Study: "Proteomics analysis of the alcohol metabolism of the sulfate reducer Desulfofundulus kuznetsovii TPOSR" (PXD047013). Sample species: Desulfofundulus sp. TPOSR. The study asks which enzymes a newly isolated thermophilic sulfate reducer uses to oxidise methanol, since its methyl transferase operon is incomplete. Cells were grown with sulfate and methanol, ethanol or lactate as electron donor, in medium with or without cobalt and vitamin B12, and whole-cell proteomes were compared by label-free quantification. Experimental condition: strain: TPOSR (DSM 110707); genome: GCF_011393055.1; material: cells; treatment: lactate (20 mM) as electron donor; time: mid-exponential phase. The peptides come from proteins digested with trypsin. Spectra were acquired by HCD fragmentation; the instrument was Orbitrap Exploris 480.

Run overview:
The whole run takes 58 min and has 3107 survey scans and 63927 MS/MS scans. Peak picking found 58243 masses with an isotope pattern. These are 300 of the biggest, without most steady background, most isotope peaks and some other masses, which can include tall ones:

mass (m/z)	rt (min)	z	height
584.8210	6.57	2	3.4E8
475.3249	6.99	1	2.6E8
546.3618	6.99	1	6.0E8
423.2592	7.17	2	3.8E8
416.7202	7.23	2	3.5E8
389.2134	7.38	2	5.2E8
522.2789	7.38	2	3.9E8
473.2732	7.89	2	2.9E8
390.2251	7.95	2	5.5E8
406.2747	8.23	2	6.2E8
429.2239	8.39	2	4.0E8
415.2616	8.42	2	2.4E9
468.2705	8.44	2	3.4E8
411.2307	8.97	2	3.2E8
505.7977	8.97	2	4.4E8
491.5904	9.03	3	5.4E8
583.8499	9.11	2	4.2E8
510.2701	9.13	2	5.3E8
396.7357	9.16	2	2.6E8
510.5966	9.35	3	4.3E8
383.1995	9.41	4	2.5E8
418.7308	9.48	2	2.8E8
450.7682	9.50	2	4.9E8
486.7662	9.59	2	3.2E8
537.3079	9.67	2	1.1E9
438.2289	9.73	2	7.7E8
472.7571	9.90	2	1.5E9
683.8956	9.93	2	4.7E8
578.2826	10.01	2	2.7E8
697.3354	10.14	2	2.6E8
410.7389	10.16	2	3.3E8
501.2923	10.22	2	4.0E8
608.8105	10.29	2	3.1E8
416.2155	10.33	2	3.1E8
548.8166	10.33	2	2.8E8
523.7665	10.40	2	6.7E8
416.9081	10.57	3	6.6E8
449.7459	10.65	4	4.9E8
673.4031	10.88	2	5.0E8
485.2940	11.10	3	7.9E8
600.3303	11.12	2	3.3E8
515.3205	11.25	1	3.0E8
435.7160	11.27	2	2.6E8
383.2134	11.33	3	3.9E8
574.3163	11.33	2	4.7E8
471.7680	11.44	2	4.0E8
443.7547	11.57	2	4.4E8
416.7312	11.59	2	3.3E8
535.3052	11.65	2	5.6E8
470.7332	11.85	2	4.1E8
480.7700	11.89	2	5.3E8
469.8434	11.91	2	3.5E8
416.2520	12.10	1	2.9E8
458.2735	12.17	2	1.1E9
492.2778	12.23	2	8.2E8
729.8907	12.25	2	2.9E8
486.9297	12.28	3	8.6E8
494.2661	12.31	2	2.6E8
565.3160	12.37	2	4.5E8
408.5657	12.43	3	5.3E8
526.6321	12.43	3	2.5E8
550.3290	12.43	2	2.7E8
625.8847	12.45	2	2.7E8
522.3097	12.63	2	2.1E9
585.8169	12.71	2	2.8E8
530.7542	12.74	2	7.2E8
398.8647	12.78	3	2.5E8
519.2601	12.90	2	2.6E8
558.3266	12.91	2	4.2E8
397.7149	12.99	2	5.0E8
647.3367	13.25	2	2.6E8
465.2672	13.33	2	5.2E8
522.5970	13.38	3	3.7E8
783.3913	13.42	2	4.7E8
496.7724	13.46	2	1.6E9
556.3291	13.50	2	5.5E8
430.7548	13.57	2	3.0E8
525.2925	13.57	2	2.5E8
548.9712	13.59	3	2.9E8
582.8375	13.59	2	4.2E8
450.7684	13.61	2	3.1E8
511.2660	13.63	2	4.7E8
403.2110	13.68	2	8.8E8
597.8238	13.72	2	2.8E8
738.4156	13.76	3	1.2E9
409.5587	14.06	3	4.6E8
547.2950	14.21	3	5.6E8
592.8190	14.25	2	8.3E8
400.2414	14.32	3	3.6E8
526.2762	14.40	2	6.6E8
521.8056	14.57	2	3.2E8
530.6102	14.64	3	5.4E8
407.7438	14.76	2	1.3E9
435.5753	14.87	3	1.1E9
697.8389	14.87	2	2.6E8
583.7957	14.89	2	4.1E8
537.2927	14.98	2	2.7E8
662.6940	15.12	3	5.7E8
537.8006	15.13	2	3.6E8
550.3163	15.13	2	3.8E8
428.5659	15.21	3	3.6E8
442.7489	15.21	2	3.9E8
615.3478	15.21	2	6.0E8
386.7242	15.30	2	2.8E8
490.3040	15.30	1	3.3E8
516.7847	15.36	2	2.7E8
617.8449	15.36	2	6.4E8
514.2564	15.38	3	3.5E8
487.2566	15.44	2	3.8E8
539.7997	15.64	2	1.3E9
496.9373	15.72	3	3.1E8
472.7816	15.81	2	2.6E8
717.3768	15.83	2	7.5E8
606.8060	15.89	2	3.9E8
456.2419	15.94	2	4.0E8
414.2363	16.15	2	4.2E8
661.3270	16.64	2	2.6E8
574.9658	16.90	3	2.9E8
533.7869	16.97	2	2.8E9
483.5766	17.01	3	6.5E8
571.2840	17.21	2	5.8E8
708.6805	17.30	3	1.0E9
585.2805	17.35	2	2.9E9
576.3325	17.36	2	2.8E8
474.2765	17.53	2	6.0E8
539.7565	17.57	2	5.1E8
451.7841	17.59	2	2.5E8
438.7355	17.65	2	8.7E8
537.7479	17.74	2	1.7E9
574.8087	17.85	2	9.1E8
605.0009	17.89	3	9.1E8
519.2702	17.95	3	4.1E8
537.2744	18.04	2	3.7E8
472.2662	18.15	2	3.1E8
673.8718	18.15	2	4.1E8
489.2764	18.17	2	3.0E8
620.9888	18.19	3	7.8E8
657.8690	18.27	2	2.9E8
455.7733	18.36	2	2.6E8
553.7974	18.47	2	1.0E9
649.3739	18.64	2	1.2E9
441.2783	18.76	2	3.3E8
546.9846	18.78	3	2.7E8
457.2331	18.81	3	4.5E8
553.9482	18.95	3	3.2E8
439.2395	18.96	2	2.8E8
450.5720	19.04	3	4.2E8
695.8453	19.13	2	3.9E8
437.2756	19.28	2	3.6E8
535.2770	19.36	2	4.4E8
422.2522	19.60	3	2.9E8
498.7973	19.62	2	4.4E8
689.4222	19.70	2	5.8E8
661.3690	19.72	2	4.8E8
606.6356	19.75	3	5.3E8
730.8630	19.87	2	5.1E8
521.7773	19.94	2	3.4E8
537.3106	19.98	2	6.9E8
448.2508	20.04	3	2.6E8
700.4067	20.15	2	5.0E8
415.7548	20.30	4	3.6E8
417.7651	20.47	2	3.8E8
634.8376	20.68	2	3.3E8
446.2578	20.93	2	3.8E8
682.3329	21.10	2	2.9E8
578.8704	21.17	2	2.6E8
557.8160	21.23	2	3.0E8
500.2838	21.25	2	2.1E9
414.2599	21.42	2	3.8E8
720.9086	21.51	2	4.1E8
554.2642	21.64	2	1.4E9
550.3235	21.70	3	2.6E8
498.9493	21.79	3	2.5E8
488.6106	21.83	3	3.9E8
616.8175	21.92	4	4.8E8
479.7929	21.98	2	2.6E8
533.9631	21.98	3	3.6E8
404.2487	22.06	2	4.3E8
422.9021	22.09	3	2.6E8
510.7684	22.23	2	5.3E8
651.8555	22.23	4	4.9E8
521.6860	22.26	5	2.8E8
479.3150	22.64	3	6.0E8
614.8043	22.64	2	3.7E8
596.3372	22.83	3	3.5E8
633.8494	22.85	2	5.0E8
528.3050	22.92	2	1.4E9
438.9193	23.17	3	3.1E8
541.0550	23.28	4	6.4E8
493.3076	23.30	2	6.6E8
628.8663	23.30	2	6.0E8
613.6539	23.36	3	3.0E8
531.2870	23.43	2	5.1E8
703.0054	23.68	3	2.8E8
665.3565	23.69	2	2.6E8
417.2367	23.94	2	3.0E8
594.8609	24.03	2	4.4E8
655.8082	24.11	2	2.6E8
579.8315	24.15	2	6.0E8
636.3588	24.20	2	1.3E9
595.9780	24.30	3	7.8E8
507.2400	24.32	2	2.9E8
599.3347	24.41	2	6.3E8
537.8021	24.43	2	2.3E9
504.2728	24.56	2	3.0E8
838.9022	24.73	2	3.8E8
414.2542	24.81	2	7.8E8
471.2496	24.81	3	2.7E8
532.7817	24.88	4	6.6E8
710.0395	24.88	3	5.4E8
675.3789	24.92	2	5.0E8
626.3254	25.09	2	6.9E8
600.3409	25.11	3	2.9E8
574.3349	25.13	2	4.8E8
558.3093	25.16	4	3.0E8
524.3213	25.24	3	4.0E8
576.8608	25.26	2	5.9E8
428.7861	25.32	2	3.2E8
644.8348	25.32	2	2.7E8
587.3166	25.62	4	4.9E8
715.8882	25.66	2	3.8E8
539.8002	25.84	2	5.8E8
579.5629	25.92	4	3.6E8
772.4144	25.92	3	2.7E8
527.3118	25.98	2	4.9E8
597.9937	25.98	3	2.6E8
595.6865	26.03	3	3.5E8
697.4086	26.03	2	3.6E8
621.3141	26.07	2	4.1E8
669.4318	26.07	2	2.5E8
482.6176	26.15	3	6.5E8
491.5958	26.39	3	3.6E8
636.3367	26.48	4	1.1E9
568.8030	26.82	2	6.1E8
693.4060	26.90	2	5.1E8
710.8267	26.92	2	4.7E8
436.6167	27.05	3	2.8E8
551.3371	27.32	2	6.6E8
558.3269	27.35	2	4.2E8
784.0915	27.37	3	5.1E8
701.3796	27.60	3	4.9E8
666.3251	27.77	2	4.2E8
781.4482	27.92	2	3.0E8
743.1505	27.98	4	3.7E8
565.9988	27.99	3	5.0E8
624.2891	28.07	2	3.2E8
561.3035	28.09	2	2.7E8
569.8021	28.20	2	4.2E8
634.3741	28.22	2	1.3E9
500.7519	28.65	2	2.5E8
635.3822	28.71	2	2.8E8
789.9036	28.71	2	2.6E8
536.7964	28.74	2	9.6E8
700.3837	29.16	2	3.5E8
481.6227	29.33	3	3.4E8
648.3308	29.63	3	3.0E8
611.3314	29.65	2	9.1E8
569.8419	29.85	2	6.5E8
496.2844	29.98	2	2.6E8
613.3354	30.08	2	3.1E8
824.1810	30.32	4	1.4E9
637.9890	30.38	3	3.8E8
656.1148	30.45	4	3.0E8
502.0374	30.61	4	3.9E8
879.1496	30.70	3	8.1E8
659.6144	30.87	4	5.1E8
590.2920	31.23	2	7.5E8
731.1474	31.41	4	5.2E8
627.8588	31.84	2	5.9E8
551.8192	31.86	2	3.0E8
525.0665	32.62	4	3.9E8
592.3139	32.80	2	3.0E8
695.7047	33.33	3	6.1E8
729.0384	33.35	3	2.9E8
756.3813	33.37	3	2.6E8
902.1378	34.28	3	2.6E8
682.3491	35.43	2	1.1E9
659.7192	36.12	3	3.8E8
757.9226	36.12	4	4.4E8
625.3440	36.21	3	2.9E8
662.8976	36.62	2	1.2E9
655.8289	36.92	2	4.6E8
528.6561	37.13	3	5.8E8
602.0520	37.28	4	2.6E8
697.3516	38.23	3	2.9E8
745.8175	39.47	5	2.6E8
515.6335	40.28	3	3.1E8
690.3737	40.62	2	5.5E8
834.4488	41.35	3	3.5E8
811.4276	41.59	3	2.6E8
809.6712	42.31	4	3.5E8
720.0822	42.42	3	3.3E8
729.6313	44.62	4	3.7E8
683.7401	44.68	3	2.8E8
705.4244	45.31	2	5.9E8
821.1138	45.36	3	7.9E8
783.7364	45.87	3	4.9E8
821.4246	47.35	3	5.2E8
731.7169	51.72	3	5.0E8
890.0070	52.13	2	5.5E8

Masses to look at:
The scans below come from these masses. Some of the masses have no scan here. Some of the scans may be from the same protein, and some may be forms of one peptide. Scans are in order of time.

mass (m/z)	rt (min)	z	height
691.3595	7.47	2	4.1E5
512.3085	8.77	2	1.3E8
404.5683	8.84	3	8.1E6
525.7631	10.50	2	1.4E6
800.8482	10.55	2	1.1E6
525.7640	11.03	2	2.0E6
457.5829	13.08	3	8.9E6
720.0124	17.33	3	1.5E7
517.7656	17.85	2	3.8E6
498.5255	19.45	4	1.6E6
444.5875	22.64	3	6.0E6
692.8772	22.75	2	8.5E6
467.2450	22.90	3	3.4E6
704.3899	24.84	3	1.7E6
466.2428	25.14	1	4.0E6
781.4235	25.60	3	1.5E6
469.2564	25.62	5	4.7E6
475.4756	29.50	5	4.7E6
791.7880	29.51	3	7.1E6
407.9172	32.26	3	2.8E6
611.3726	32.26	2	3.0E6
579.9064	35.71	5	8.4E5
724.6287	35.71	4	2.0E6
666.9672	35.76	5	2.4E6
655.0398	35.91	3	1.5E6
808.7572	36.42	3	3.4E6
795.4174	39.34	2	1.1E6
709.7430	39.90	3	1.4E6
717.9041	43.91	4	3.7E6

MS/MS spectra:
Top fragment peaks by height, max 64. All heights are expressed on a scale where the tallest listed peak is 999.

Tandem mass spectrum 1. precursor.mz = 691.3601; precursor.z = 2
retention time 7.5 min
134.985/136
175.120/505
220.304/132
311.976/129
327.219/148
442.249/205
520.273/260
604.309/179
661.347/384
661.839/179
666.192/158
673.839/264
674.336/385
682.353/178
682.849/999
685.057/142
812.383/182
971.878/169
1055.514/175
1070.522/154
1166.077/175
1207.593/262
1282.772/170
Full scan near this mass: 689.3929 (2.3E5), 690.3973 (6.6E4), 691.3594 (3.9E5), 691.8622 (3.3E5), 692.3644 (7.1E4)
Assignments: 682.85 = precursor-NH3++; 175.12 = y1; 1207.59 = b10; 520.27 = y4; 442.25 = b4; 812.38 = y6; 604.31 = b10++; 682.35 = precursor-H2O++; 1055.51 = y8; 1070.52 = b9; 327.22 = b3
Peptide candidates:
1. GLRDKYEAHHR	very strong, 99%

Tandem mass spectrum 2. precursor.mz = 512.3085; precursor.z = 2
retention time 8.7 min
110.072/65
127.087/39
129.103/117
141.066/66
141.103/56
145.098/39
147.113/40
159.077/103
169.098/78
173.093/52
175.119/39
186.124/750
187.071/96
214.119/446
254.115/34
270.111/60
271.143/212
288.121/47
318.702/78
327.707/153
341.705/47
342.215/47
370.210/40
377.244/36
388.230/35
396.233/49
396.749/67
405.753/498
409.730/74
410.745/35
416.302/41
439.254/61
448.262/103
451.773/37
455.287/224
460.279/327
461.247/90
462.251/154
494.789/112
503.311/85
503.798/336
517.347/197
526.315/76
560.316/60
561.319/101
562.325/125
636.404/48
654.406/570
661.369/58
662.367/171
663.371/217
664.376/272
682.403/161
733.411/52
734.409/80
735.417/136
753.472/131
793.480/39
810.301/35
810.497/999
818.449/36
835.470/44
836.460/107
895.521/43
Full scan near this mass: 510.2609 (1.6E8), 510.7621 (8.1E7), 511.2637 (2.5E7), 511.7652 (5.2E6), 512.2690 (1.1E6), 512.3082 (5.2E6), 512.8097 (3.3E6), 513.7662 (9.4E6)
Assignments: 810.50 = y7; 186.12 = a2; 654.41 = y5; 405.75 = y7++; 214.12 = b2; 503.80 = precursor-NH3++; 455.29 = y8++; 271.14 = b3; 517.35 = y4; 327.71 = y5++; 753.47 = y6; 129.10 = y1-H2O; 318.70 = y5-H2O++; 396.75 = y7-H2O++; 110.07 = imm H; 439.25 = b8++; 342.22 = a4; 416.30 = y3; 147.11 = y1; 370.21 = b4; 377.24 = y6++; 254.12 = b3-NH3
Peptide candidates:
1. NVGVHTLRK	very strong, 99%

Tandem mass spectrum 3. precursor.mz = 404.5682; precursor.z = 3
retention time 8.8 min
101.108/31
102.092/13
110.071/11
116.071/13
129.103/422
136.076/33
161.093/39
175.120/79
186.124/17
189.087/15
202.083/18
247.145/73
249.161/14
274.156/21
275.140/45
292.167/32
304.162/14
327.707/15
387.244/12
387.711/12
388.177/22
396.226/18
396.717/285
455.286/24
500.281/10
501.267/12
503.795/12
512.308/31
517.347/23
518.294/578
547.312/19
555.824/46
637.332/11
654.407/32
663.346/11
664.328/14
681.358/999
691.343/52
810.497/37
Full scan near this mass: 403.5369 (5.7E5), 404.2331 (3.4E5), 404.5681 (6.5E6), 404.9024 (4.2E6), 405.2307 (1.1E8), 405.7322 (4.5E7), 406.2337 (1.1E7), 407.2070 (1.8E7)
Relative to scan 2, this peptide measures about 188.08 Da heavier. Recurring here: that scan's y4, y5, y5++, y7 and y8++.
Assignments: 129.10 = y1-H2O; 555.82 = y10++; 161.09 = a2; 810.50 = y7; 654.41 = y5; 101.11 = imm K; 512.31 = y9++; 455.29 = y8++; 517.35 = y4; 547.31 = y10-NH3++; 327.71 = y5++; 189.09 = b2; 503.80 = y9-NH3++; 110.07 = imm H
Peptide candidates:
1. TSNVGVHTLRK	strong, 90%

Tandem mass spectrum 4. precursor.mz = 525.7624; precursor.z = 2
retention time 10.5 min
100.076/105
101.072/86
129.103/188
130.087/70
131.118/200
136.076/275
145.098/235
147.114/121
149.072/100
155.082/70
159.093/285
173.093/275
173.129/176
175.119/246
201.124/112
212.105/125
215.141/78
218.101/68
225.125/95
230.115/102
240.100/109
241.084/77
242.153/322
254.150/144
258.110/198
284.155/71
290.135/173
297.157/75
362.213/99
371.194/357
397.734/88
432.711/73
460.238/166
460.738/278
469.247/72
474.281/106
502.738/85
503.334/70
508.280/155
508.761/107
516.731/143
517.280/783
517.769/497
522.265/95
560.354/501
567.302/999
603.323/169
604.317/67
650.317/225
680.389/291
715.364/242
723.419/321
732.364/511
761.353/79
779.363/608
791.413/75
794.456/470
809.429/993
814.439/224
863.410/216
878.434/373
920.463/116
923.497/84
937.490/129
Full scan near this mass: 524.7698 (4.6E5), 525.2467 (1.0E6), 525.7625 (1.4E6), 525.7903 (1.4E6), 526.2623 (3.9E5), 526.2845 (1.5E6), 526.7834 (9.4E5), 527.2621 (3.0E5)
Assignments: 779.36 = y6; 878.43 = y7; 173.09 = b2; 715.36 = y6-CH4SO; 145.10 = a2; 650.32 = y5; 814.44 = y7-CH4SO; 129.10 = y1-H2O; 254.15 = b3-H2O; 147.11 = y1; 522.27 = y4; 101.07 = imm Q; 761.35 = y6-H2O; 155.08 = b2-H2O; 130.09 = y1-NH3
Peptide candidates:
1. ATVEQM(ox)VEK	very strong, 99%
Further peaks fit a co-eluting peptide: IQELPSHAR (2+), giving 175.12 = y1; 242.15 = b2; 371.19 = b3; 567.30 = y5; 680.39 = y6; 809.43 = y7; 937.49 = y8

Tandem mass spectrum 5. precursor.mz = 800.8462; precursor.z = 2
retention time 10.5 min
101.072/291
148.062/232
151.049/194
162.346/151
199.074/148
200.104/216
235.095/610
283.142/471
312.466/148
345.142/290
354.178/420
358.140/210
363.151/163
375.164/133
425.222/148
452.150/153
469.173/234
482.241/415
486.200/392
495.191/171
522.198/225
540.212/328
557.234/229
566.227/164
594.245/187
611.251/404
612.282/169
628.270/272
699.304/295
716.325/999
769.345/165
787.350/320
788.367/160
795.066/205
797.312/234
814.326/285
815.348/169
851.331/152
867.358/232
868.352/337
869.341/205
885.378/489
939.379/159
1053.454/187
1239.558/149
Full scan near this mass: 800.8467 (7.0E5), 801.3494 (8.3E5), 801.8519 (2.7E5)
Assignments: 716.33 = y7; 235.10 = y2; 885.38 = b10; 283.14 = PAN internal; 354.18 = APAN internal; 482.24 = PANAQ internal; 611.25 = b7-NH3; 486.20 = b5; 868.35 = b10-NH3; 540.21 = b6-NH3; 787.35 = y8; 699.30 = y7-NH3; 101.07 = a2; 345.14 = y3-H2O; 814.33 = b9; 628.27 = b7; 797.31 = b9-NH3; 469.17 = b5-NH3; 148.06 = y1; 867.36 = b10-H2O; 557.23 = b6; 200.10 = QA internal; 358.14 = b4; 1053.45 = b12; 769.35 = y8-H2O; 363.15 = y3
Peptide candidates:
1. AGDNQAAGEAPANAQSE	very strong, 99%

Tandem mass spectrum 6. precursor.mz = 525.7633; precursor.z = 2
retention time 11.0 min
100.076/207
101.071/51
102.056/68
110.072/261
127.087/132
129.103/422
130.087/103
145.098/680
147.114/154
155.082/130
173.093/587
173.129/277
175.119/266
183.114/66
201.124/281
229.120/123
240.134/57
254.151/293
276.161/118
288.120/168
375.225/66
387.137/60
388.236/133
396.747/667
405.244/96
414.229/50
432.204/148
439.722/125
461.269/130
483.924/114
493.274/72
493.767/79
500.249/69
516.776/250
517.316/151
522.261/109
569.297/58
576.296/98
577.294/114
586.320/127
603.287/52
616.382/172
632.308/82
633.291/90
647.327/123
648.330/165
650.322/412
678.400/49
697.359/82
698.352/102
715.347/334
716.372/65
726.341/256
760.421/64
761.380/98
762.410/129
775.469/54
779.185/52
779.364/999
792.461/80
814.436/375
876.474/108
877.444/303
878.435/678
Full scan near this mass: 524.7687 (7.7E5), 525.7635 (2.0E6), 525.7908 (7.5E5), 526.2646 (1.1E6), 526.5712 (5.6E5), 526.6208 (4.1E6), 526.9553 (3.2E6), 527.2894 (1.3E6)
The same precursor as scan 4. The peaks in common include scan 4's b2, y1, y4, y5, y6 and y7.
Assignments: 779.36 = y6; 145.10 = a2; 878.44 = y7; 173.09 = b2; 129.10 = y1-H2O; 650.32 = y5; 814.44 = y7-CH4SO; 254.15 = b3-H2O; 147.11 = y1; 155.08 = b2-H2O; 586.32 = y5-CH4SO; 439.72 = y7++; 276.16 = y2; 522.26 = y4; 130.09 = y1-NH3; 633.29 = y5-NH3; 632.31 = y5-H2O; 493.77 = precursor-CH4SO++; 102.06 = imm E; 375.23 = y3; 101.07 = imm Q
Peptide candidates:
1. ATVEQM(ox)VEK	very strong, 99%

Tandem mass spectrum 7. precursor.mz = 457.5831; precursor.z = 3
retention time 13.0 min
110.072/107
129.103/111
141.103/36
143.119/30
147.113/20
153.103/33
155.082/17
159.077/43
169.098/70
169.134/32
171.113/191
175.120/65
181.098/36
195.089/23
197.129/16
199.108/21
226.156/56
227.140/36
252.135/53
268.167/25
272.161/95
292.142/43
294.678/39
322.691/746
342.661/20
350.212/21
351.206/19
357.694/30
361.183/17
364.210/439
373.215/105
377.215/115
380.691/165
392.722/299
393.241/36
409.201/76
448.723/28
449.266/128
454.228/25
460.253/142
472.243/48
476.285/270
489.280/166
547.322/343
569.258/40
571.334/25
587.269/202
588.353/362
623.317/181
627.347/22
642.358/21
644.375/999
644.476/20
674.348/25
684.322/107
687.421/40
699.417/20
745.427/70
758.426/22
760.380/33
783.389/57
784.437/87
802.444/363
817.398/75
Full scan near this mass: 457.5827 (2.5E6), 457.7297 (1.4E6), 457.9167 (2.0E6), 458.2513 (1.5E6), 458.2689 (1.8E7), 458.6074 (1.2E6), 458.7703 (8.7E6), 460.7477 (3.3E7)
Assignments: 588.35 = y5; 587.27 = b5; 489.28 = y4; 129.10 = y1-H2O; 684.32 = b6; 783.39 = b7; 472.24 = b4; 687.42 = y6; 569.26 = b5-H2O; 294.68 = y5++; 454.23 = b4-H2O; 342.66 = b6++; 147.11 = y1
Peptide candidates:
1. DDKLDPVVGREK	very strong, 99%
Further peaks fit a co-eluting peptide: IGTPAVTTR (2+), giving 171.11 = b2; 175.12 = y1; 272.16 = b3; 377.22 = y3; 476.29 = y4; 547.32 = y5; 644.38 = y6; 745.43 = y7; 802.44 = y8

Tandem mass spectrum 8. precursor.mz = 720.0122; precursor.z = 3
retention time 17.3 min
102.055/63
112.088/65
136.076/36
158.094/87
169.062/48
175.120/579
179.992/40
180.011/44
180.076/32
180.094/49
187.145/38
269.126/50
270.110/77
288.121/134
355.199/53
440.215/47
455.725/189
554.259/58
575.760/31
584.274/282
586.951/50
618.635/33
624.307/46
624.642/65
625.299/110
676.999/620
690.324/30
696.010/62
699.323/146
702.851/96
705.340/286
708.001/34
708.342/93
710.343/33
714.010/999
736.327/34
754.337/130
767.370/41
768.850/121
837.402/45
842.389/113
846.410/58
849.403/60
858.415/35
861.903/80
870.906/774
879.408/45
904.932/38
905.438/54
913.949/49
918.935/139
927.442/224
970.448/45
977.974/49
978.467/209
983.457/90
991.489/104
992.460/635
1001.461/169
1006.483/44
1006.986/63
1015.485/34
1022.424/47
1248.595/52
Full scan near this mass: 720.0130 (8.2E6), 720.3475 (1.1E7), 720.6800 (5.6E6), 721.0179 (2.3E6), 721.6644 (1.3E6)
Assignments: 714.01 = precursor-H2O+++; 870.91 = y14-NH3++; 992.46 = b17++; 677.00 = y17+++; 175.12 = y1; 584.27 = y9++; 927.44 = y15-NH3++; 455.73 = y7++; 699.32 = y11++; 918.94 = b16-H2O++; 288.12 = b3; 754.34 = y6; 768.85 = y12-NH3++; 842.39 = y13-NH3++; 625.30 = y5; 991.49 = b9; 702.85 = b12++; 983.46 = b17-H2O++; 158.09 = y1-NH3; 270.11 = b3-H2O; 624.64 = y15+++ isotope; 112.09 = imm R-NH3; 1006.99 = y17-NH3++ isotope; 102.06 = a1; 846.41 = b15++; 554.26 = y4; 1248.60 = b11; 977.97 = y16-NH3++; 169.06 = b2-H2O; 440.22 = b5-H2O; 1022.42 = y8-NH3; 624.31 = y15+++; 879.41 = y14++; 837.40 = b15-H2O++; 1006.48 = y17-NH3++; 767.37 = b13++; 136.08 = imm Y; 736.33 = y6-H2O; 575.76 = y9-NH3++; 690.32 = y11-H2O++
Peptide candidates:
1. EGTLGFRTEQEK(fo)EASYER	weak, 60%
2. EGTLGFRT(fo)EQEKEASYER	very weak, 10%
Localization is not certain.

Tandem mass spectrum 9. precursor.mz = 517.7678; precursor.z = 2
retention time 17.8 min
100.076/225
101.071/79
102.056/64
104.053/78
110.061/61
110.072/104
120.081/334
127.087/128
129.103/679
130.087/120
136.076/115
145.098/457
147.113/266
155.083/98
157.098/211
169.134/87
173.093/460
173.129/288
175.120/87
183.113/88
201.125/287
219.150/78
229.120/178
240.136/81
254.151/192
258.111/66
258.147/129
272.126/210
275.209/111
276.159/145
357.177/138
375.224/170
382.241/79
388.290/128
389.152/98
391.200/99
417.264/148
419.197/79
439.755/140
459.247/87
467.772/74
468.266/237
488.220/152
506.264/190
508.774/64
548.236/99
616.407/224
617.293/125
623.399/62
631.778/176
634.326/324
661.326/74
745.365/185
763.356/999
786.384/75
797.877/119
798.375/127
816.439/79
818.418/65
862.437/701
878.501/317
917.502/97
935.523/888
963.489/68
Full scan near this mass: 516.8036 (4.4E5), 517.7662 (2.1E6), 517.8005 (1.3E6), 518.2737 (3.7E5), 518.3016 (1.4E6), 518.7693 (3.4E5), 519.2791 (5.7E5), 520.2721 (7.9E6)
Compared with scan 4, this peptide measures about 15.99 Da lighter. The peaks in common include scan 4's b2 and y1. Moved by the same mass: that scan's y4 to 506.26, y5 to 634.33, y6 to 763.36, y7 to 862.44.
Assignments: 763.36 = y6; 862.44 = y7; 129.10 = y1-H2O; 173.09 = b2; 145.10 = a2; 634.33 = y5; 147.11 = y1; 254.15 = b3-H2O; 506.26 = y4; 745.37 = y6-H2O; 375.22 = y3; 488.22 = VEQM internal; 276.16 = y2; 357.18 = VEQ internal; 258.15 = y2-H2O; 617.29 = y5-NH3; 130.09 = y1-NH3; 389.15 = EQM internal; 155.08 = b2-H2O; 101.07 = imm Q; 104.05 = imm M; 963.49 = y8; 102.06 = imm E
Peptide candidates:
1. ATVEQMVEK	very strong, 99%

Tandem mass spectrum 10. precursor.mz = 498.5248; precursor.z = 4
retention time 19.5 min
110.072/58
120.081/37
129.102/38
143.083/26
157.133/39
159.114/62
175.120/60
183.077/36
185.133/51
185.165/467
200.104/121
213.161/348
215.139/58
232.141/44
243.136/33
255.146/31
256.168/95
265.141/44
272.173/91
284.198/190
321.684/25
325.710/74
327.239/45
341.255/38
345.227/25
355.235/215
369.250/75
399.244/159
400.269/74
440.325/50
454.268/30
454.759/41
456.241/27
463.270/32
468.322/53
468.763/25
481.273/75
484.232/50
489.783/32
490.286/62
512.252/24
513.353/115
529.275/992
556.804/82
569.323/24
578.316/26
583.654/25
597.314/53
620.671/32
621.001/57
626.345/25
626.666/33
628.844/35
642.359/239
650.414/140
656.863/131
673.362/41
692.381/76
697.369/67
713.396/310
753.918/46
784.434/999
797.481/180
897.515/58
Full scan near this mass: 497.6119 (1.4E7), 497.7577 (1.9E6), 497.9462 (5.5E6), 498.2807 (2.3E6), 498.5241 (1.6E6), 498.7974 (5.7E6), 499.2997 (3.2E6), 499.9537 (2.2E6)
Assignments: 697.37 = y12++; 175.12 = y1; 215.14 = a2; 110.07 = imm H; 753.92 = y13++; 628.84 = y11++; 243.14 = b2; 626.67 = y16+++; 345.23 = y3; 583.65 = y15+++
Peptide candidates:
1. LEEILHQRVVGQDEAVR	strong, 90%
Further peaks fit a co-eluting peptide: VLAALPAEGR (2+), giving 213.16 = b2; 232.14 = y2; 284.20 = b3; 355.24 = b4; 468.32 = b5; 529.28 = y5; 642.36 = y6; 713.40 = y7; 784.43 = y8; 897.52 = y9

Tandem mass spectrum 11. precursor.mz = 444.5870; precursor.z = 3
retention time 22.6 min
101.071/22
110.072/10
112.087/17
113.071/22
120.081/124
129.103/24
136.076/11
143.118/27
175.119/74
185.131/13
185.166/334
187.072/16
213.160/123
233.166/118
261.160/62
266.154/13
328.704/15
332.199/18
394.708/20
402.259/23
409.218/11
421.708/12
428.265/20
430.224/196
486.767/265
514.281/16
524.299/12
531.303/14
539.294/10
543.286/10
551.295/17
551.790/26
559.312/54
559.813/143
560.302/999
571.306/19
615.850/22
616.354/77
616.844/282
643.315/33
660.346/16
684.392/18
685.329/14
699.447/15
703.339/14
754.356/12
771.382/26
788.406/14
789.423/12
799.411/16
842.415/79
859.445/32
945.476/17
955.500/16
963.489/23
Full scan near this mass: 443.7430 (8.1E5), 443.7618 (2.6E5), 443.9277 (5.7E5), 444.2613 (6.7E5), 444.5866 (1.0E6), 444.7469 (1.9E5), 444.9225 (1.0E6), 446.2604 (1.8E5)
Assignments: 560.30 = y9++; 185.17 = a2; 616.84 = y10++; 486.77 = y8++; 430.22 = y7++; 120.08 = imm F; 213.16 = b2; 233.17 = LF-CO internal; 842.42 = y7-NH3; 175.12 = y1; 261.16 = LF internal; 643.32 = y5-NH3; 859.45 = y7; 771.38 = y6-NH3; 551.79 = y9-NH3++; 402.26 = y3; 101.07 = imm Q; 394.71 = y6++; 332.20 = FLA internal; 112.09 = imm R-NH3; 551.30 = y9-H2O++; 514.28 = y4-NH3; 955.50 = y8-NH3; 660.35 = y5; 531.30 = y4; 788.41 = y6; 185.13 = LA internal; 266.15 = y4++; 421.71 = y7-NH3++
Peptide candidates:
1. VLFLAQEEARR	very strong, 99%

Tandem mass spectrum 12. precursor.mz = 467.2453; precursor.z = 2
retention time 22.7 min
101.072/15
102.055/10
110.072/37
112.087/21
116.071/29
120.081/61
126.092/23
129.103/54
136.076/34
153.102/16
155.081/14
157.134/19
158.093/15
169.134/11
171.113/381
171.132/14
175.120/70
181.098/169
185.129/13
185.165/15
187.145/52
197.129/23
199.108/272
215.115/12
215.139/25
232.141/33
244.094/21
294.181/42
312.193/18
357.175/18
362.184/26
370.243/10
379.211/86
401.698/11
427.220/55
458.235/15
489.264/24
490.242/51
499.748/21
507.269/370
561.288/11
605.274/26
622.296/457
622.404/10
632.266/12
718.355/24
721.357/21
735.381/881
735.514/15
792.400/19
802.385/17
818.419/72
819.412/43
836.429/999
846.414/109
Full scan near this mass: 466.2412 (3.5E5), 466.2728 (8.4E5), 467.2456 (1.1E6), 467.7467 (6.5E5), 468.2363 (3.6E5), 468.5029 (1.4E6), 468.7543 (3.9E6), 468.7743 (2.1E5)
Assignments: 836.43 = y7; 735.38 = y6; 622.30 = y5; 171.11 = a2; 507.27 = y4; 199.11 = b2; 181.10 = b2-H2O; 379.21 = y3; 818.42 = y7-H2O; 175.12 = y1; 120.08 = imm F; 427.22 = b4; 187.15 = TL-CO internal; 490.24 = y4-NH3; 294.18 = b3-H2O; 232.14 = y2; 362.18 = y3-NH3; 605.27 = y5-NH3; 215.14 = TL internal; 718.36 = y6-NH3; 197.13 = TL-H2O internal; 244.09 = DQ internal; 112.09 = imm R-NH3; 357.18 = LDQ internal; 312.19 = b3; 158.09 = y1-NH3; 458.24 = precursor-H2O++; 101.07 = imm Q; 215.12 = y2-NH3
Peptide candidates:
1. PTLDQFGR	very strong, 99%

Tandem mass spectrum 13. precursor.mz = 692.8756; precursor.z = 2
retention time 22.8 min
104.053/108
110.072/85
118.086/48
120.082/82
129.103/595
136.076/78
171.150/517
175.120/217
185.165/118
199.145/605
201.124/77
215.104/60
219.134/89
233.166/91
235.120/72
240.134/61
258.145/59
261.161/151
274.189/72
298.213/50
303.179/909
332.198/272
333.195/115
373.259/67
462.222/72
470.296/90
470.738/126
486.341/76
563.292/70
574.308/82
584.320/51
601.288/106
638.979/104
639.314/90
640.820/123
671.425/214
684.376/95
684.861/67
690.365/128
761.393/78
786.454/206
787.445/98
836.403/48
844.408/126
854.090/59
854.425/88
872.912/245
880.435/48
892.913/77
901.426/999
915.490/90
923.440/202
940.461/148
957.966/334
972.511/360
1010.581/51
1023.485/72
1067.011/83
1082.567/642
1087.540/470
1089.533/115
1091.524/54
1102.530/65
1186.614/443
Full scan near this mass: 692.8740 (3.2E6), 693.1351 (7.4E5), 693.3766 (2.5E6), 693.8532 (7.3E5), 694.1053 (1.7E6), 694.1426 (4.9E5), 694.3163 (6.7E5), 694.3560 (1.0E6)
Assignments: 199.15 = b2; 171.15 = a2; 1087.54 = y10; 1186.61 = y11; 972.51 = y9; 175.12 = y1; 671.43 = y6; 786.45 = y7; 684.38 = precursor-NH3++; 915.49 = y8; 486.34 = y4; 274.19 = y2; 373.26 = y3; 298.21 = b3
Peptide candidates:
1. VVVDGEDGQIVVR	very strong, 99%

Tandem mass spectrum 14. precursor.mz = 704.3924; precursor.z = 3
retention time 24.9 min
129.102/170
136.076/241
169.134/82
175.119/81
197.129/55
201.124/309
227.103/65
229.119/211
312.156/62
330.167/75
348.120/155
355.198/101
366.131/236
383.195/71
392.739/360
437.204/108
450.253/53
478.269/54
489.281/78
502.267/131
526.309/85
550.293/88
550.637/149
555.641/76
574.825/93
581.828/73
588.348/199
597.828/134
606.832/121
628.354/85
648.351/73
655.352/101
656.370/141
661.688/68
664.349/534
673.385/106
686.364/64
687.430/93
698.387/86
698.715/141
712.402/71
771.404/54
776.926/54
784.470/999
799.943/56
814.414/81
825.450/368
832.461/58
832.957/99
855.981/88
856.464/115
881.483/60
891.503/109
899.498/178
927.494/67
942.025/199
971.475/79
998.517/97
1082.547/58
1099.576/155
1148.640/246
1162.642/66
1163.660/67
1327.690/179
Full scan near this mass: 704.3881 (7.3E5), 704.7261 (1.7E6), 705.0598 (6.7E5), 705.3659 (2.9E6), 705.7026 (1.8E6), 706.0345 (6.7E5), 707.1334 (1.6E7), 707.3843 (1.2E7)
Relative to scan 7, this peptide measures about 740.43 Da heavier. Shared peaks include that scan's y4 and y5. Moved by the same mass: that scan's b5 to 1327.69 (b12 here).
Assignments: 784.47 = y7; 664.35 = b12++; 392.74 = y7++; 201.12 = a2; 229.12 = b2; 942.03 = y17++; 588.35 = y5; 1327.69 = b12; 899.50 = y8; 129.10 = y1-H2O; 1099.58 = b10; 698.72 = precursor-NH3+++; 597.83 = b11-H2O++; 606.83 = b11++; 856.46 = b8; 891.50 = y16++; 550.29 = b10++; 855.98 = y15++; 698.39 = precursor-H2O+++; 628.35 = y11++; 169.13 = PV-CO internal; 971.48 = b9; 489.28 = y4; 330.17 = b3; 383.20 = b4-H2O; 312.16 = b3-H2O; 881.48 = y8-H2O; 1082.55 = b10-NH3; 197.13 = PV internal; 450.25 = y8++
Peptide candidates:
1. DLTALARDDKLDPVVGREK	very strong, 99%
Further peaks fit a co-eluting peptide: YSDVPEKFPGIAHFHTIR (3+), giving 175.12 = y1; 366.13 = b3; 526.31 = y4; 673.39 = y5; 1148.64 = y10

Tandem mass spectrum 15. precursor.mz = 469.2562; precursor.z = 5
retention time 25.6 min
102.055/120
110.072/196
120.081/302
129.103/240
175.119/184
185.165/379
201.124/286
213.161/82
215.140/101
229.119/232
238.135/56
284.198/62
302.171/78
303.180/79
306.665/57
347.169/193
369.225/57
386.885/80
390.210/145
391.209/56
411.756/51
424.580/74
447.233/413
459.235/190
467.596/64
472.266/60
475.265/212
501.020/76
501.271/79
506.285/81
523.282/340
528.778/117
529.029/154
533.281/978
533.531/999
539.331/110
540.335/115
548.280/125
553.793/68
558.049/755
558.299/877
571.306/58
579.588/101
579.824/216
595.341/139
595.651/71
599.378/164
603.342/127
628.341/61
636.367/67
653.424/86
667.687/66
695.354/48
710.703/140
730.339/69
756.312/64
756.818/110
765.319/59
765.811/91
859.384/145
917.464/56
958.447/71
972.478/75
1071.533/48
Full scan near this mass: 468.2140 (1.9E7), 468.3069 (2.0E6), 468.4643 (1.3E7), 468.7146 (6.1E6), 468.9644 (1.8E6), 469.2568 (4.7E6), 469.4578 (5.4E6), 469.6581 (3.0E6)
Assignments: 185.17 = a2; 523.28 = y9++; 120.08 = imm F; 579.82 = y10++; 475.27 = y4; 110.07 = imm H; 347.17 = y3; 459.24 = y8++; 175.12 = y1; 710.70 = y18+++; 102.06 = imm E; 213.16 = b2; 386.89 = y10+++; 424.58 = y11+++; 636.37 = y11++; 667.69 = y17+++; 467.60 = y12+++; 571.31 = y10-NH3++; 306.67 = y5++; 917.46 = y8; 238.14 = y4++; 1071.53 = b9
Peptide candidates:
1. LVEDRLSEELLKGTFHKGDR	very strong, 99%

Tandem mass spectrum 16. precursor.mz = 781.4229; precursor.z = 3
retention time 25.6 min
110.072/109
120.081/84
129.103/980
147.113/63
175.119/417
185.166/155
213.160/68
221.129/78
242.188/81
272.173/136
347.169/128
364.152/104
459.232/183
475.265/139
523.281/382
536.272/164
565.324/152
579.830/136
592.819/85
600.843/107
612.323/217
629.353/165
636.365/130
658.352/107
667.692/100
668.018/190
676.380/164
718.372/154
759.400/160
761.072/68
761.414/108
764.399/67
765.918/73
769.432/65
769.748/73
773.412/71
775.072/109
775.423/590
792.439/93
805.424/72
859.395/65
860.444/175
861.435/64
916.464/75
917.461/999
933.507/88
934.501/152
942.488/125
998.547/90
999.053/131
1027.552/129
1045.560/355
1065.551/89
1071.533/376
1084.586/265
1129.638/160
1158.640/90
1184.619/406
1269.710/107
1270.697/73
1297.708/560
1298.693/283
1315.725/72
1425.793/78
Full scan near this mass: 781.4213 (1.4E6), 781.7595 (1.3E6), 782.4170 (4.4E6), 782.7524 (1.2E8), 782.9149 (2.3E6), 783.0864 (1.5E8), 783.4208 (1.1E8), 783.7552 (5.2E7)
Same neutral mass as scan 15, in a different charge state and at about the same time. The peaks in common include scan 15's y3, y4, y8, y8++, y9++, y10++, y11++ and y17+++.
Assignments: 917.46 = y8; 775.42 = precursor-H2O+++; 1297.71 = b11; 175.12 = y1; 1184.62 = b10; 523.28 = y9++; 1071.53 = b9; 1045.56 = y9; 1084.59 = b19++; 612.32 = y5; 459.23 = y8++; 860.44 = y7; 536.27 = b9++; 759.40 = y6; 185.17 = a2; 934.50 = b16++; 475.27 = y4; 579.83 = y10++; 999.05 = b17++ isotope; 636.37 = y11++; 1027.55 = y9-H2O; 347.17 = y3; 942.49 = b8; 110.07 = imm H; 1269.71 = a11; 667.69 = y17+++; 792.44 = b14++; 1158.64 = y10; 998.55 = b17++; 1065.55 = y18++; 592.82 = b10++; 120.08 = imm F; 242.19 = LK internal; 1425.79 = b12; 213.16 = b2
Peptide candidates:
1. LVEDRLSEELLKGTFHKGDR	very strong, 99%

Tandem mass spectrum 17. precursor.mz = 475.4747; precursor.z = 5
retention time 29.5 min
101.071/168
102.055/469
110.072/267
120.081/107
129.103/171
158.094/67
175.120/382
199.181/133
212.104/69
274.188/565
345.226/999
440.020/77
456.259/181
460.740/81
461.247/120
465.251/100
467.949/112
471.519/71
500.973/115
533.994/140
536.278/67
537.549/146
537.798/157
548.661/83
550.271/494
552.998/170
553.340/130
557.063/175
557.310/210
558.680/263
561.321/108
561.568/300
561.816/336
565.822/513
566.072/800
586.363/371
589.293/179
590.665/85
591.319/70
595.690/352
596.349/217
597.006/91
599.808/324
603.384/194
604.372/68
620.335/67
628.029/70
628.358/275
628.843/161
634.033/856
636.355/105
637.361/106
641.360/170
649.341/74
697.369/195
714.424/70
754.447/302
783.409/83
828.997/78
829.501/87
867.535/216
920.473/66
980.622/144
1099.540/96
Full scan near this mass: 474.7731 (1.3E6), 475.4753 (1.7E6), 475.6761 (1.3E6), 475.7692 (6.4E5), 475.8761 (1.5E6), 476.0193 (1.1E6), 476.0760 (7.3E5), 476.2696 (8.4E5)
Against scan 10, the neutral mass is about 382.27 Da heavier. Recurring here: that scan's y1, y3, y11++ and y12++.
Assignments: 345.23 = y3; 634.03 = b16+++; 274.19 = y2; 102.06 = imm E; 175.12 = y1; 595.69 = b15+++; 754.45 = b6; 110.07 = imm H; 867.54 = b7; 697.37 = y12++; 456.26 = y4-H2O; 589.29 = y5; 553.00 = b14+++; 101.07 = imm Q; 628.84 = y11++; 980.62 = b8; 533.99 = b13+++; 199.18 = a2; 500.97 = b12+++; 467.95 = b11+++; 465.25 = y12+++; 829.50 = b14++ isotope; 829.00 = b14++; 158.09 = y1-NH3; 620.34 = y11-NH3++
Peptide candidates:
1. LLRLEEILHQRVVGQDEAVR	very strong, 99%

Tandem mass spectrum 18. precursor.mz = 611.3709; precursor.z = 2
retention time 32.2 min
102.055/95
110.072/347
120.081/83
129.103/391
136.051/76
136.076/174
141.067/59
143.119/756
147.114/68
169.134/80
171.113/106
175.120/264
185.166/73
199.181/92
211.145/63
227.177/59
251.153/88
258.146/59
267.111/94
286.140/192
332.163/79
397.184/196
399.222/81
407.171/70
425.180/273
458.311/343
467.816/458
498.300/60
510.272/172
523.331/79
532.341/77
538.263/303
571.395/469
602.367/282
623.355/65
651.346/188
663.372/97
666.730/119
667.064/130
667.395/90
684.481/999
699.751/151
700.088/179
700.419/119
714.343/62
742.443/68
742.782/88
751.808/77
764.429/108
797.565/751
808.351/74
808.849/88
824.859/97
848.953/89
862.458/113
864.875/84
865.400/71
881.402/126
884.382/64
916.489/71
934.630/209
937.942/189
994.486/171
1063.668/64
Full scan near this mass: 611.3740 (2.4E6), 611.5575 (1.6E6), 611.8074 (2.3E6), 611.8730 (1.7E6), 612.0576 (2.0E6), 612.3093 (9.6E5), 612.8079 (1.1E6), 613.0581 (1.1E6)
Assignments: 684.48 = y6; 143.12 = LG-CO internal; 797.57 = y7; 571.40 = y5; 467.82 = y8++; 110.07 = imm H; 458.31 = y4; 538.26 = b5; 602.37 = precursor-H2O++; 425.18 = b4; 175.12 = y1; 934.63 = y8; 397.18 = a4; 651.35 = b6; 510.27 = a5; 764.43 = b7; 171.11 = LG internal; 102.06 = imm E; 267.11 = EH internal; 199.18 = LL-CO internal; 251.15 = HL internal; 523.33 = y9-H2O++; 532.34 = y9++; 407.17 = b4-H2O; 623.36 = a6; 1063.67 = y9; 227.18 = LL internal; 141.07 = b2-H2O
Peptide candidates:
1. GTEHLLLGLIR	very strong, 99%

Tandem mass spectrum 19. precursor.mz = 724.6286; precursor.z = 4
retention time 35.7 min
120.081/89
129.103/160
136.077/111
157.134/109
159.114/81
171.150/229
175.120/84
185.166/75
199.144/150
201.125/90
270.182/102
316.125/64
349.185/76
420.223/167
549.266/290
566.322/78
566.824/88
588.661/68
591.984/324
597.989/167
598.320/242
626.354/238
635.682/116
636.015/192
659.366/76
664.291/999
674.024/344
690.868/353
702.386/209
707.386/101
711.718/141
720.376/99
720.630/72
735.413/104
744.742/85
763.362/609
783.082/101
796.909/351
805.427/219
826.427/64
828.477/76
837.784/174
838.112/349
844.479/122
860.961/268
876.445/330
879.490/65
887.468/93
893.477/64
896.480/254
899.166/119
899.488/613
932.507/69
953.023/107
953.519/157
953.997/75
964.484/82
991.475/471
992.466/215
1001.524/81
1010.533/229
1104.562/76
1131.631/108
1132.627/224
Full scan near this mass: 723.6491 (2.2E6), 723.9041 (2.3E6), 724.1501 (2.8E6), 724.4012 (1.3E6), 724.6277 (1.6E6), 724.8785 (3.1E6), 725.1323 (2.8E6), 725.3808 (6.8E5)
Assignments: 664.29 = y6; 763.36 = y7; 991.48 = y9; 690.87 = b11++; 796.91 = b13++; 674.02 = b17+++; 876.45 = y8; 549.27 = y5; 860.96 = b14++; 896.48 = b15++; 598.32 = b15+++ isotope; 1010.53 = b17++; 636.02 = b16+++ isotope; 597.99 = b15+++; 420.22 = y4; 953.52 = b16++ isotope; 711.72 = b18+++; 635.68 = b16+++; 136.08 = imm Y; 953.02 = b16++; 783.08 = b20+++; 720.38 = precursor-NH3++++; 887.47 = b15-H2O++; 201.13 = b2; 120.08 = imm F; 744.74 = b19+++; 175.12 = y1; 964.48 = b8; 1001.52 = b17-H2O++; 1104.56 = y10; 349.19 = y3; 720.63 = precursor-NH3++++ isotope
Peptide candidates:
1. LSDRYITDRFLPDKAIDLVDEASSR	very strong, 99%

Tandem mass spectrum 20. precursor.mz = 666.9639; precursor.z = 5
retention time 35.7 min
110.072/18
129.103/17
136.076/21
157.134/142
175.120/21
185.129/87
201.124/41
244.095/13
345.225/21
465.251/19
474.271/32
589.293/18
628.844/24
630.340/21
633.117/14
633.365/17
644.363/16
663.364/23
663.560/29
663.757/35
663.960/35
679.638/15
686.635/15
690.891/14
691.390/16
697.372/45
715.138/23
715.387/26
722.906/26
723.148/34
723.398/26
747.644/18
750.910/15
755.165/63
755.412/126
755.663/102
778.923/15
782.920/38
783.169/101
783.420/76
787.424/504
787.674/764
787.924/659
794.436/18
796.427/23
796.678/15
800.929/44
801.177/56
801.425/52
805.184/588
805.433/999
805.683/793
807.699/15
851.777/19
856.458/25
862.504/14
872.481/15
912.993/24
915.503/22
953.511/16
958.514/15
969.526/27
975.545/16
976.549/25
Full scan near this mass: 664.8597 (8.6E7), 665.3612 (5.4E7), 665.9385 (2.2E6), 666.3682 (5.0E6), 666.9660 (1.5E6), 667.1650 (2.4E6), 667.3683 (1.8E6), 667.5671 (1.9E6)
Compared with scan 17, the neutral mass is about 957.45 Da heavier. Shared peaks include that scan's y1, y3, y5, y11++, y12++ and y12+++.
Assignments: 157.13 = a2; 185.13 = b2; 783.42 = b13-NH3++; 697.37 = y12++; 782.92 = b13-H2O++; 663.96 = precursor-NH3^5 2nd isotope; 663.76 = precursor-NH3^5 isotope; 474.27 = y4; 663.56 = precursor-NH3^5; 969.53 = b16++; 856.46 = b14++; 912.99 = b15++; 628.84 = y11++; 663.36 = precursor-H2O^5; 175.12 = y1; 345.23 = y3; 465.25 = y12+++; 589.29 = y5; 110.07 = imm H
Peptide candidates:
1. LAEEETERLLRLEEILHQRVVGQDEAVR	strong, 90%

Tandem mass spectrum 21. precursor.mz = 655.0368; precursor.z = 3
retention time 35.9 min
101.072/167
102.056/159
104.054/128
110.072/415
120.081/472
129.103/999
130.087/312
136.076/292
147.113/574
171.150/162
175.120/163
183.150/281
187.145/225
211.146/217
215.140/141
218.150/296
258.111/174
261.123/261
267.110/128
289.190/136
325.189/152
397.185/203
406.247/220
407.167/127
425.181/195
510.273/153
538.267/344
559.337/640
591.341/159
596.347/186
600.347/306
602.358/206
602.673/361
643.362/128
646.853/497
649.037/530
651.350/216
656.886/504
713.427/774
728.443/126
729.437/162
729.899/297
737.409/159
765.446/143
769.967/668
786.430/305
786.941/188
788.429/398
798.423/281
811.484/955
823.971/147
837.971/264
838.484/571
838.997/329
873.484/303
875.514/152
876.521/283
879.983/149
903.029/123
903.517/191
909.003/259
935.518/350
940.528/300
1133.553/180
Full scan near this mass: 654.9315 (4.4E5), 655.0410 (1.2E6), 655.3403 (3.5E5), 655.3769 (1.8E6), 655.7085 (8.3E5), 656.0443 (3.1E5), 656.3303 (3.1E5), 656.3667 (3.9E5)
Against scan 18, the neutral mass is about 741.36 Da heavier. Recurring here: scan 18's b4, b5 and b6. Shifted by that mass, divided by the ion's charge: that scan's y8++ to 838.48 (y16++ here), y9++ to 903.03 (y17++ here).
Assignments: 129.10 = y1-H2O; 713.43 = y14++; 769.97 = y15++; 559.34 = y16+++; 147.11 = y1; 838.48 = y16++; 649.04 = precursor-H2O+++; 656.89 = y13++; 110.07 = imm H; 788.43 = b15++; 538.27 = b5; 130.09 = y1-NH3; 600.35 = y12++; 873.48 = b17++; 218.15 = y2; 837.97 = b16++; 909.00 = b18++; 651.35 = b6; 602.36 = b11++; 397.19 = a4; 425.18 = b4; 102.06 = imm E; 591.34 = y12-H2O++; 510.27 = a5; 289.19 = y3; 267.11 = EH internal; 407.17 = b4-H2O; 903.03 = y17++
Peptide candidates:
1. GTEHLLLGLIREGEGVAAK	very strong, 99%

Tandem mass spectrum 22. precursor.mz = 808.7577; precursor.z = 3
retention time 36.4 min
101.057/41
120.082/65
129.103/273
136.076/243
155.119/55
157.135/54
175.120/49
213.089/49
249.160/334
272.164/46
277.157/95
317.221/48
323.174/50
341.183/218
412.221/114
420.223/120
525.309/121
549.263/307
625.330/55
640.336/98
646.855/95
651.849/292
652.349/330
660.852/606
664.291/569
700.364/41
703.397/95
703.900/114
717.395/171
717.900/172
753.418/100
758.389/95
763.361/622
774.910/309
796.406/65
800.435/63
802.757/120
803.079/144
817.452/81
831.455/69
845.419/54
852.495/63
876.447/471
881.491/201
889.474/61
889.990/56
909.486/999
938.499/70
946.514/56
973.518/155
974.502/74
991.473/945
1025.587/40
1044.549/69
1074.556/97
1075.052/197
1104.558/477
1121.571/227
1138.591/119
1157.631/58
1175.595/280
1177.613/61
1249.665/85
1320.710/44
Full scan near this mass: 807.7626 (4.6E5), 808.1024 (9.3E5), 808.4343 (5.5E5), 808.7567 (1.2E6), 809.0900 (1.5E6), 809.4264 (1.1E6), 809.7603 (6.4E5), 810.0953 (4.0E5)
Compared with scan 19, this peptide measures about 471.23 Da lighter. The peaks in common include that scan's y1, y4, y5, y6, y7, y8, y9 and y10. Moved by the same mass, divided by the ion's charge: scan 19's b14++ to 625.33 (b10++ here), b15++ to 660.85 (b11++ here), b16++ to 717.40 (b12++ here), b17++ to 774.91 (b13++ here).
Assignments: 909.49 = b7; 991.47 = y9; 763.36 = y7; 660.85 = b11++; 664.29 = y6; 1104.56 = y10; 876.45 = y8; 249.16 = a2; 652.35 = y12++; 774.91 = b13++; 549.26 = y5; 651.85 = b11-H2O++; 1175.60 = y11; 136.08 = imm Y; 1121.57 = b9; 341.18 = PDK internal; 881.49 = a7; 1075.05 = y19++ isotope; 717.90 = b12++ isotope; 717.40 = b12++; 803.08 = precursor-NH3+++; 525.31 = PDKAI internal; 802.76 = precursor-H2O+++; 420.22 = y4; 412.22 = PDKA internal; 640.34 = PDKAID internal; 1074.56 = y19++; 277.16 = b2; 758.39 = y14++; 1249.67 = b10; 938.50 = b16++; 831.46 = b14++; 796.41 = b6; 120.08 = imm F; 625.33 = b10++; 213.09 = PD internal; 175.12 = y1; 1320.71 = b11
Peptide candidates:
1. YITDRFLPDKAIDLVDEASSR	very strong, 99%

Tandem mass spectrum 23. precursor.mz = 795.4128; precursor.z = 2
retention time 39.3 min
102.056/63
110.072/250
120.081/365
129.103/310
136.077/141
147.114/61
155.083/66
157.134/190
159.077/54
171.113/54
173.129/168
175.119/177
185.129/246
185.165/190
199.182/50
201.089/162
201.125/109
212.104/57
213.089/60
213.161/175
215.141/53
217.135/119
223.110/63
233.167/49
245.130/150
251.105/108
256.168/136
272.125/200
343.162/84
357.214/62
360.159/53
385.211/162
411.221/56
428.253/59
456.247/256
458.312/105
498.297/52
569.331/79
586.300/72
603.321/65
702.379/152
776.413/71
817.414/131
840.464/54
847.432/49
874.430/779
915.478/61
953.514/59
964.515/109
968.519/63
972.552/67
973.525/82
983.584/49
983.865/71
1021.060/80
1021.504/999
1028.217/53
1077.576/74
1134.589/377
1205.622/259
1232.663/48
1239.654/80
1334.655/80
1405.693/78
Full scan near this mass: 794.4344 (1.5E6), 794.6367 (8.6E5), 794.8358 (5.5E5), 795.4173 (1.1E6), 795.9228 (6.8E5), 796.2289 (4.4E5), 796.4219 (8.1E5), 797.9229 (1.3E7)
Assignments: 1021.50 = y9; 874.43 = y8; 1134.59 = y10; 120.08 = imm F; 1205.62 = y11; 456.25 = b5; 185.13 = b2; 272.13 = AEA internal; 185.17 = LV-CO internal; 157.13 = a2; 175.12 = y1; 213.16 = LV internal; 201.09 = AE internal; 385.21 = b4; 702.38 = y6; 256.17 = b3; 817.41 = y7; 458.31 = y4; 1334.66 = y12; 569.33 = b6; 1405.69 = y13; 603.32 = y11++; 102.06 = imm E; 357.21 = a4; 428.25 = a5
Peptide candidates:
1. ALAEALFGDEDALVR	very strong, 99%

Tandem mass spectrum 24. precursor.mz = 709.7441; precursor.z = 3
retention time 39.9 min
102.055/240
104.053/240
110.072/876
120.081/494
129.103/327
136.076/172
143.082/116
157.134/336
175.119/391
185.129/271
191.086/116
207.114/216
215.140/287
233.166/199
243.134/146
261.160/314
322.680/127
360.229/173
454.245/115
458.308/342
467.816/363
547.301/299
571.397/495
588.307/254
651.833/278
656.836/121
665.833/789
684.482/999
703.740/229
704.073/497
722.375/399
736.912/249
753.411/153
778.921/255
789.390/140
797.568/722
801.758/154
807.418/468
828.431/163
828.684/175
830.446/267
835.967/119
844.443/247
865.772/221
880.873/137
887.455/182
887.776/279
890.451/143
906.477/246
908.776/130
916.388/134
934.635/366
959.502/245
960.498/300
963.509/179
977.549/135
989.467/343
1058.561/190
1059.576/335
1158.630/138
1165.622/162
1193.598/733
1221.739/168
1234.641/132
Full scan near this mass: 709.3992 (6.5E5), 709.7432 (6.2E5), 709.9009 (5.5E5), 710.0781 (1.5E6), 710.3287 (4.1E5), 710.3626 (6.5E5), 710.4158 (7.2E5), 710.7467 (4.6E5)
Against scan 18, the neutral mass is about 905.48 Da heavier. The peaks in common include scan 18's y1, y4, y5, y6, y7, y8 and y8++.
Assignments: 684.48 = y6; 110.07 = imm H; 665.83 = b11++; 1193.60 = b10; 797.57 = y7; 704.07 = precursor-NH3+++; 571.40 = y5; 807.42 = b6; 722.38 = b12++; 175.12 = y1; 934.64 = y8; 467.82 = y8++; 458.31 = y4; 547.30 = b4; 778.92 = b13++; 588.31 = b10-H2O++; 906.48 = b7; 102.06 = imm E; 703.74 = precursor-H2O+++; 963.51 = b8; 136.08 = imm Y; 1221.74 = y11; 977.55 = y17-NH3++; 322.68 = b5++; 656.84 = b11-H2O++
Peptide candidates:
1. RLNYPYVGTEHLLLGLIR	very strong, 99%

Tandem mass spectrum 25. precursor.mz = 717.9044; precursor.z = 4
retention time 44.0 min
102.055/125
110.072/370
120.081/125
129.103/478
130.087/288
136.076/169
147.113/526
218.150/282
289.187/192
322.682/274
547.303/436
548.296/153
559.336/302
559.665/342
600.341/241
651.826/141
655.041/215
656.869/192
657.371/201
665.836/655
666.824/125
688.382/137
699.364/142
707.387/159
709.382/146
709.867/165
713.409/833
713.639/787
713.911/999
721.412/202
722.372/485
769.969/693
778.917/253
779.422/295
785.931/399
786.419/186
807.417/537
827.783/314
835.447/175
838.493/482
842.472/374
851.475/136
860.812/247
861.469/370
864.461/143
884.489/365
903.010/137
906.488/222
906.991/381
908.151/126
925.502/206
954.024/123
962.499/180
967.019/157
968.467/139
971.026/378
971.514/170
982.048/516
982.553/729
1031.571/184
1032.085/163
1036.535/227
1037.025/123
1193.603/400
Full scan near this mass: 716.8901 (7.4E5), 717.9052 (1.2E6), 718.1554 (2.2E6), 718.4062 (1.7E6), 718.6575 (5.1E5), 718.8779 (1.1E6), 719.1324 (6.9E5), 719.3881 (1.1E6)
Compared with scan 24, this peptide measures about 741.38 Da heavier. The peaks in common include scan 24's b4, b5++, b6, b7, b10, b11++, b12++ and b13++. Shifted by that mass, divided by the ion's charge: scan 24's y8++ to 838.49 (y16++ here).
Assignments: 713.41 = precursor-H2O++++; 713.64 = precursor-NH3++++; 982.55 = y19++ isotope; 769.97 = y15++; 665.84 = b11++; 807.42 = b6; 147.11 = y1; 982.05 = y19++; 722.37 = b12++; 838.49 = y16++; 129.10 = y1-H2O; 547.30 = b4; 1193.60 = b10; 110.07 = imm H; 884.49 = b24+++; 827.78 = b22+++; 559.34 = y16+++; 779.42 = a6; 130.09 = y1-NH3; 218.15 = y2; 322.68 = b5++; 778.92 = b13++; 860.81 = b23+++; 600.34 = y12++; 906.49 = b7; 655.04 = y19+++; 289.19 = y3; 1031.57 = y20++; 835.45 = b14++; 136.08 = imm Y; 903.01 = y17++; 908.15 = b25+++; 102.06 = imm E
Peptide candidates:
1. RLNYPYVGTEHLLLGLIREGEGVAAK	very strong, 99%

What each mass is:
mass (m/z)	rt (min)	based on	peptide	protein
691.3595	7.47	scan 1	GLRDKYEAHHR	ATP-dependent Clp protease ATP-binding subunit ClpC (A0A1M6JZ95)
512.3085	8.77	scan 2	NVGVHTLRK	ATP-dependent Clp protease ATP-binding subunit ClpC (A0A1M6JZ95)
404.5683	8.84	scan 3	TSNVGVHTLRK	ATP-dependent Clp protease ATP-binding subunit ClpC (A0A1M6JZ95)
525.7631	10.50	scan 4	ATVEQM(ox)VEK	ATP-dependent Clp protease ATP-binding subunit ClpC (A0A1M6JZ95)
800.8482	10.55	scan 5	AGDNQAAGEAPANAQSE	ATP-dependent Clp protease ATP-binding subunit ClpC (A0A1M6JZ95)
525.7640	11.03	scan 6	ATVEQM(ox)VEK	ATP-dependent Clp protease ATP-binding subunit ClpC (A0A1M6JZ95)
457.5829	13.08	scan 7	DDKLDPVVGREK	ATP-dependent Clp protease ATP-binding subunit ClpC (A0A1M6JZ95)
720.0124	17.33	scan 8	EGTLGFRTEQEK(fo)EASYER (uncertain)	ATP-dependent Clp protease ATP-binding subunit ClpC (A0A1M6JZ95), if the peptide is right
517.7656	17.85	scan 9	ATVEQMVEK	ATP-dependent Clp protease ATP-binding subunit ClpC (A0A1M6JZ95)
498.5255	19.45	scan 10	LEEILHQRVVGQDEAVR	ATP-dependent Clp protease ATP-binding subunit ClpC (A0A1M6JZ95)
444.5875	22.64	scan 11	VLFLAQEEARR	ATP-dependent Clp protease ATP-binding subunit ClpC (A0A1M6JZ95)
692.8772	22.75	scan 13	VVVDGEDGQIVVR	ATP-dependent Clp protease ATP-binding subunit ClpC (A0A1M6JZ95)
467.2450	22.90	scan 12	PTLDQFGR	ATP-dependent Clp protease ATP-binding subunit ClpC (A0A1M6JZ95)
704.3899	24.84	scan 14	DLTALARDDKLDPVVGREK	ATP-dependent Clp protease ATP-binding subunit ClpC (A0A1M6JZ95)
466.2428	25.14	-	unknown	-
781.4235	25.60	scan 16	LVEDRLSEELLKGTFHKGDR	ATP-dependent Clp protease ATP-binding subunit ClpC (A0A1M6JZ95)
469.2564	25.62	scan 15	LVEDRLSEELLKGTFHKGDR	ATP-dependent Clp protease ATP-binding subunit ClpC (A0A1M6JZ95)
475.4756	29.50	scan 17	LLRLEEILHQRVVGQDEAVR	ATP-dependent Clp protease ATP-binding subunit ClpC (A0A1M6JZ95)
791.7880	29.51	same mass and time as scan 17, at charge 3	LLRLEEILHQRVVGQDEAVR	ATP-dependent Clp protease ATP-binding subunit ClpC (A0A1M6JZ95)
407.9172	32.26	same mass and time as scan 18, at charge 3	GTEHLLLGLIR	ATP-dependent Clp protease ATP-binding subunit ClpC (A0A1M6JZ95)
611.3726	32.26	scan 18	GTEHLLLGLIR	ATP-dependent Clp protease ATP-binding subunit ClpC (A0A1M6JZ95)
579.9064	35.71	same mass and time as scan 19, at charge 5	LSDRYITDRFLPDKAIDLVDEASSR	ATP-dependent Clp protease ATP-binding subunit ClpC (A0A1M6JZ95)
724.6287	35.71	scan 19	LSDRYITDRFLPDKAIDLVDEASSR	ATP-dependent Clp protease ATP-binding subunit ClpC (A0A1M6JZ95)
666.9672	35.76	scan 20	LAEEETERLLRLEEILHQRVVGQDEAVR	ATP-dependent Clp protease ATP-binding subunit ClpC (A0A1M6JZ95)
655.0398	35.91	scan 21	GTEHLLLGLIREGEGVAAK	ATP-dependent Clp protease ATP-binding subunit ClpC (A0A1M6JZ95)
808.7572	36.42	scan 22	YITDRFLPDKAIDLVDEASSR	ATP-dependent Clp protease ATP-binding subunit ClpC (A0A1M6JZ95)
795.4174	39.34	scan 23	ALAEALFGDEDALVR	ATP-dependent Clp protease ATP-binding subunit ClpC (A0A1M6JZ95)
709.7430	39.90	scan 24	RLNYPYVGTEHLLLGLIR	ATP-dependent Clp protease ATP-binding subunit ClpC (A0A1M6JZ95)
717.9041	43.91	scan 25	RLNYPYVGTEHLLLGLIREGEGVAAK	ATP-dependent Clp protease ATP-binding subunit ClpC (A0A1M6JZ95)

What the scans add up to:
- Scans 1, 2, 3, 4, 5, 6, 7, 9, 10, 11, 12, 13, 14, 15, 16, 17, 18, 19, 20, 21, 22, 23, 24 and 25: 21 peptides of ATP-dependent Clp protease ATP-binding subunit ClpC (SAMN02745219_02750, A0A1M6JZ95, Desulfofundulus thermosubterraneus). These scans cover residues 13-48, 62-70, 166-192, 358-368, 382-406, 496-523, 562-576, 662-672, 778-810 and 812-828 of its 828 residues. Scan 8 may belong here too.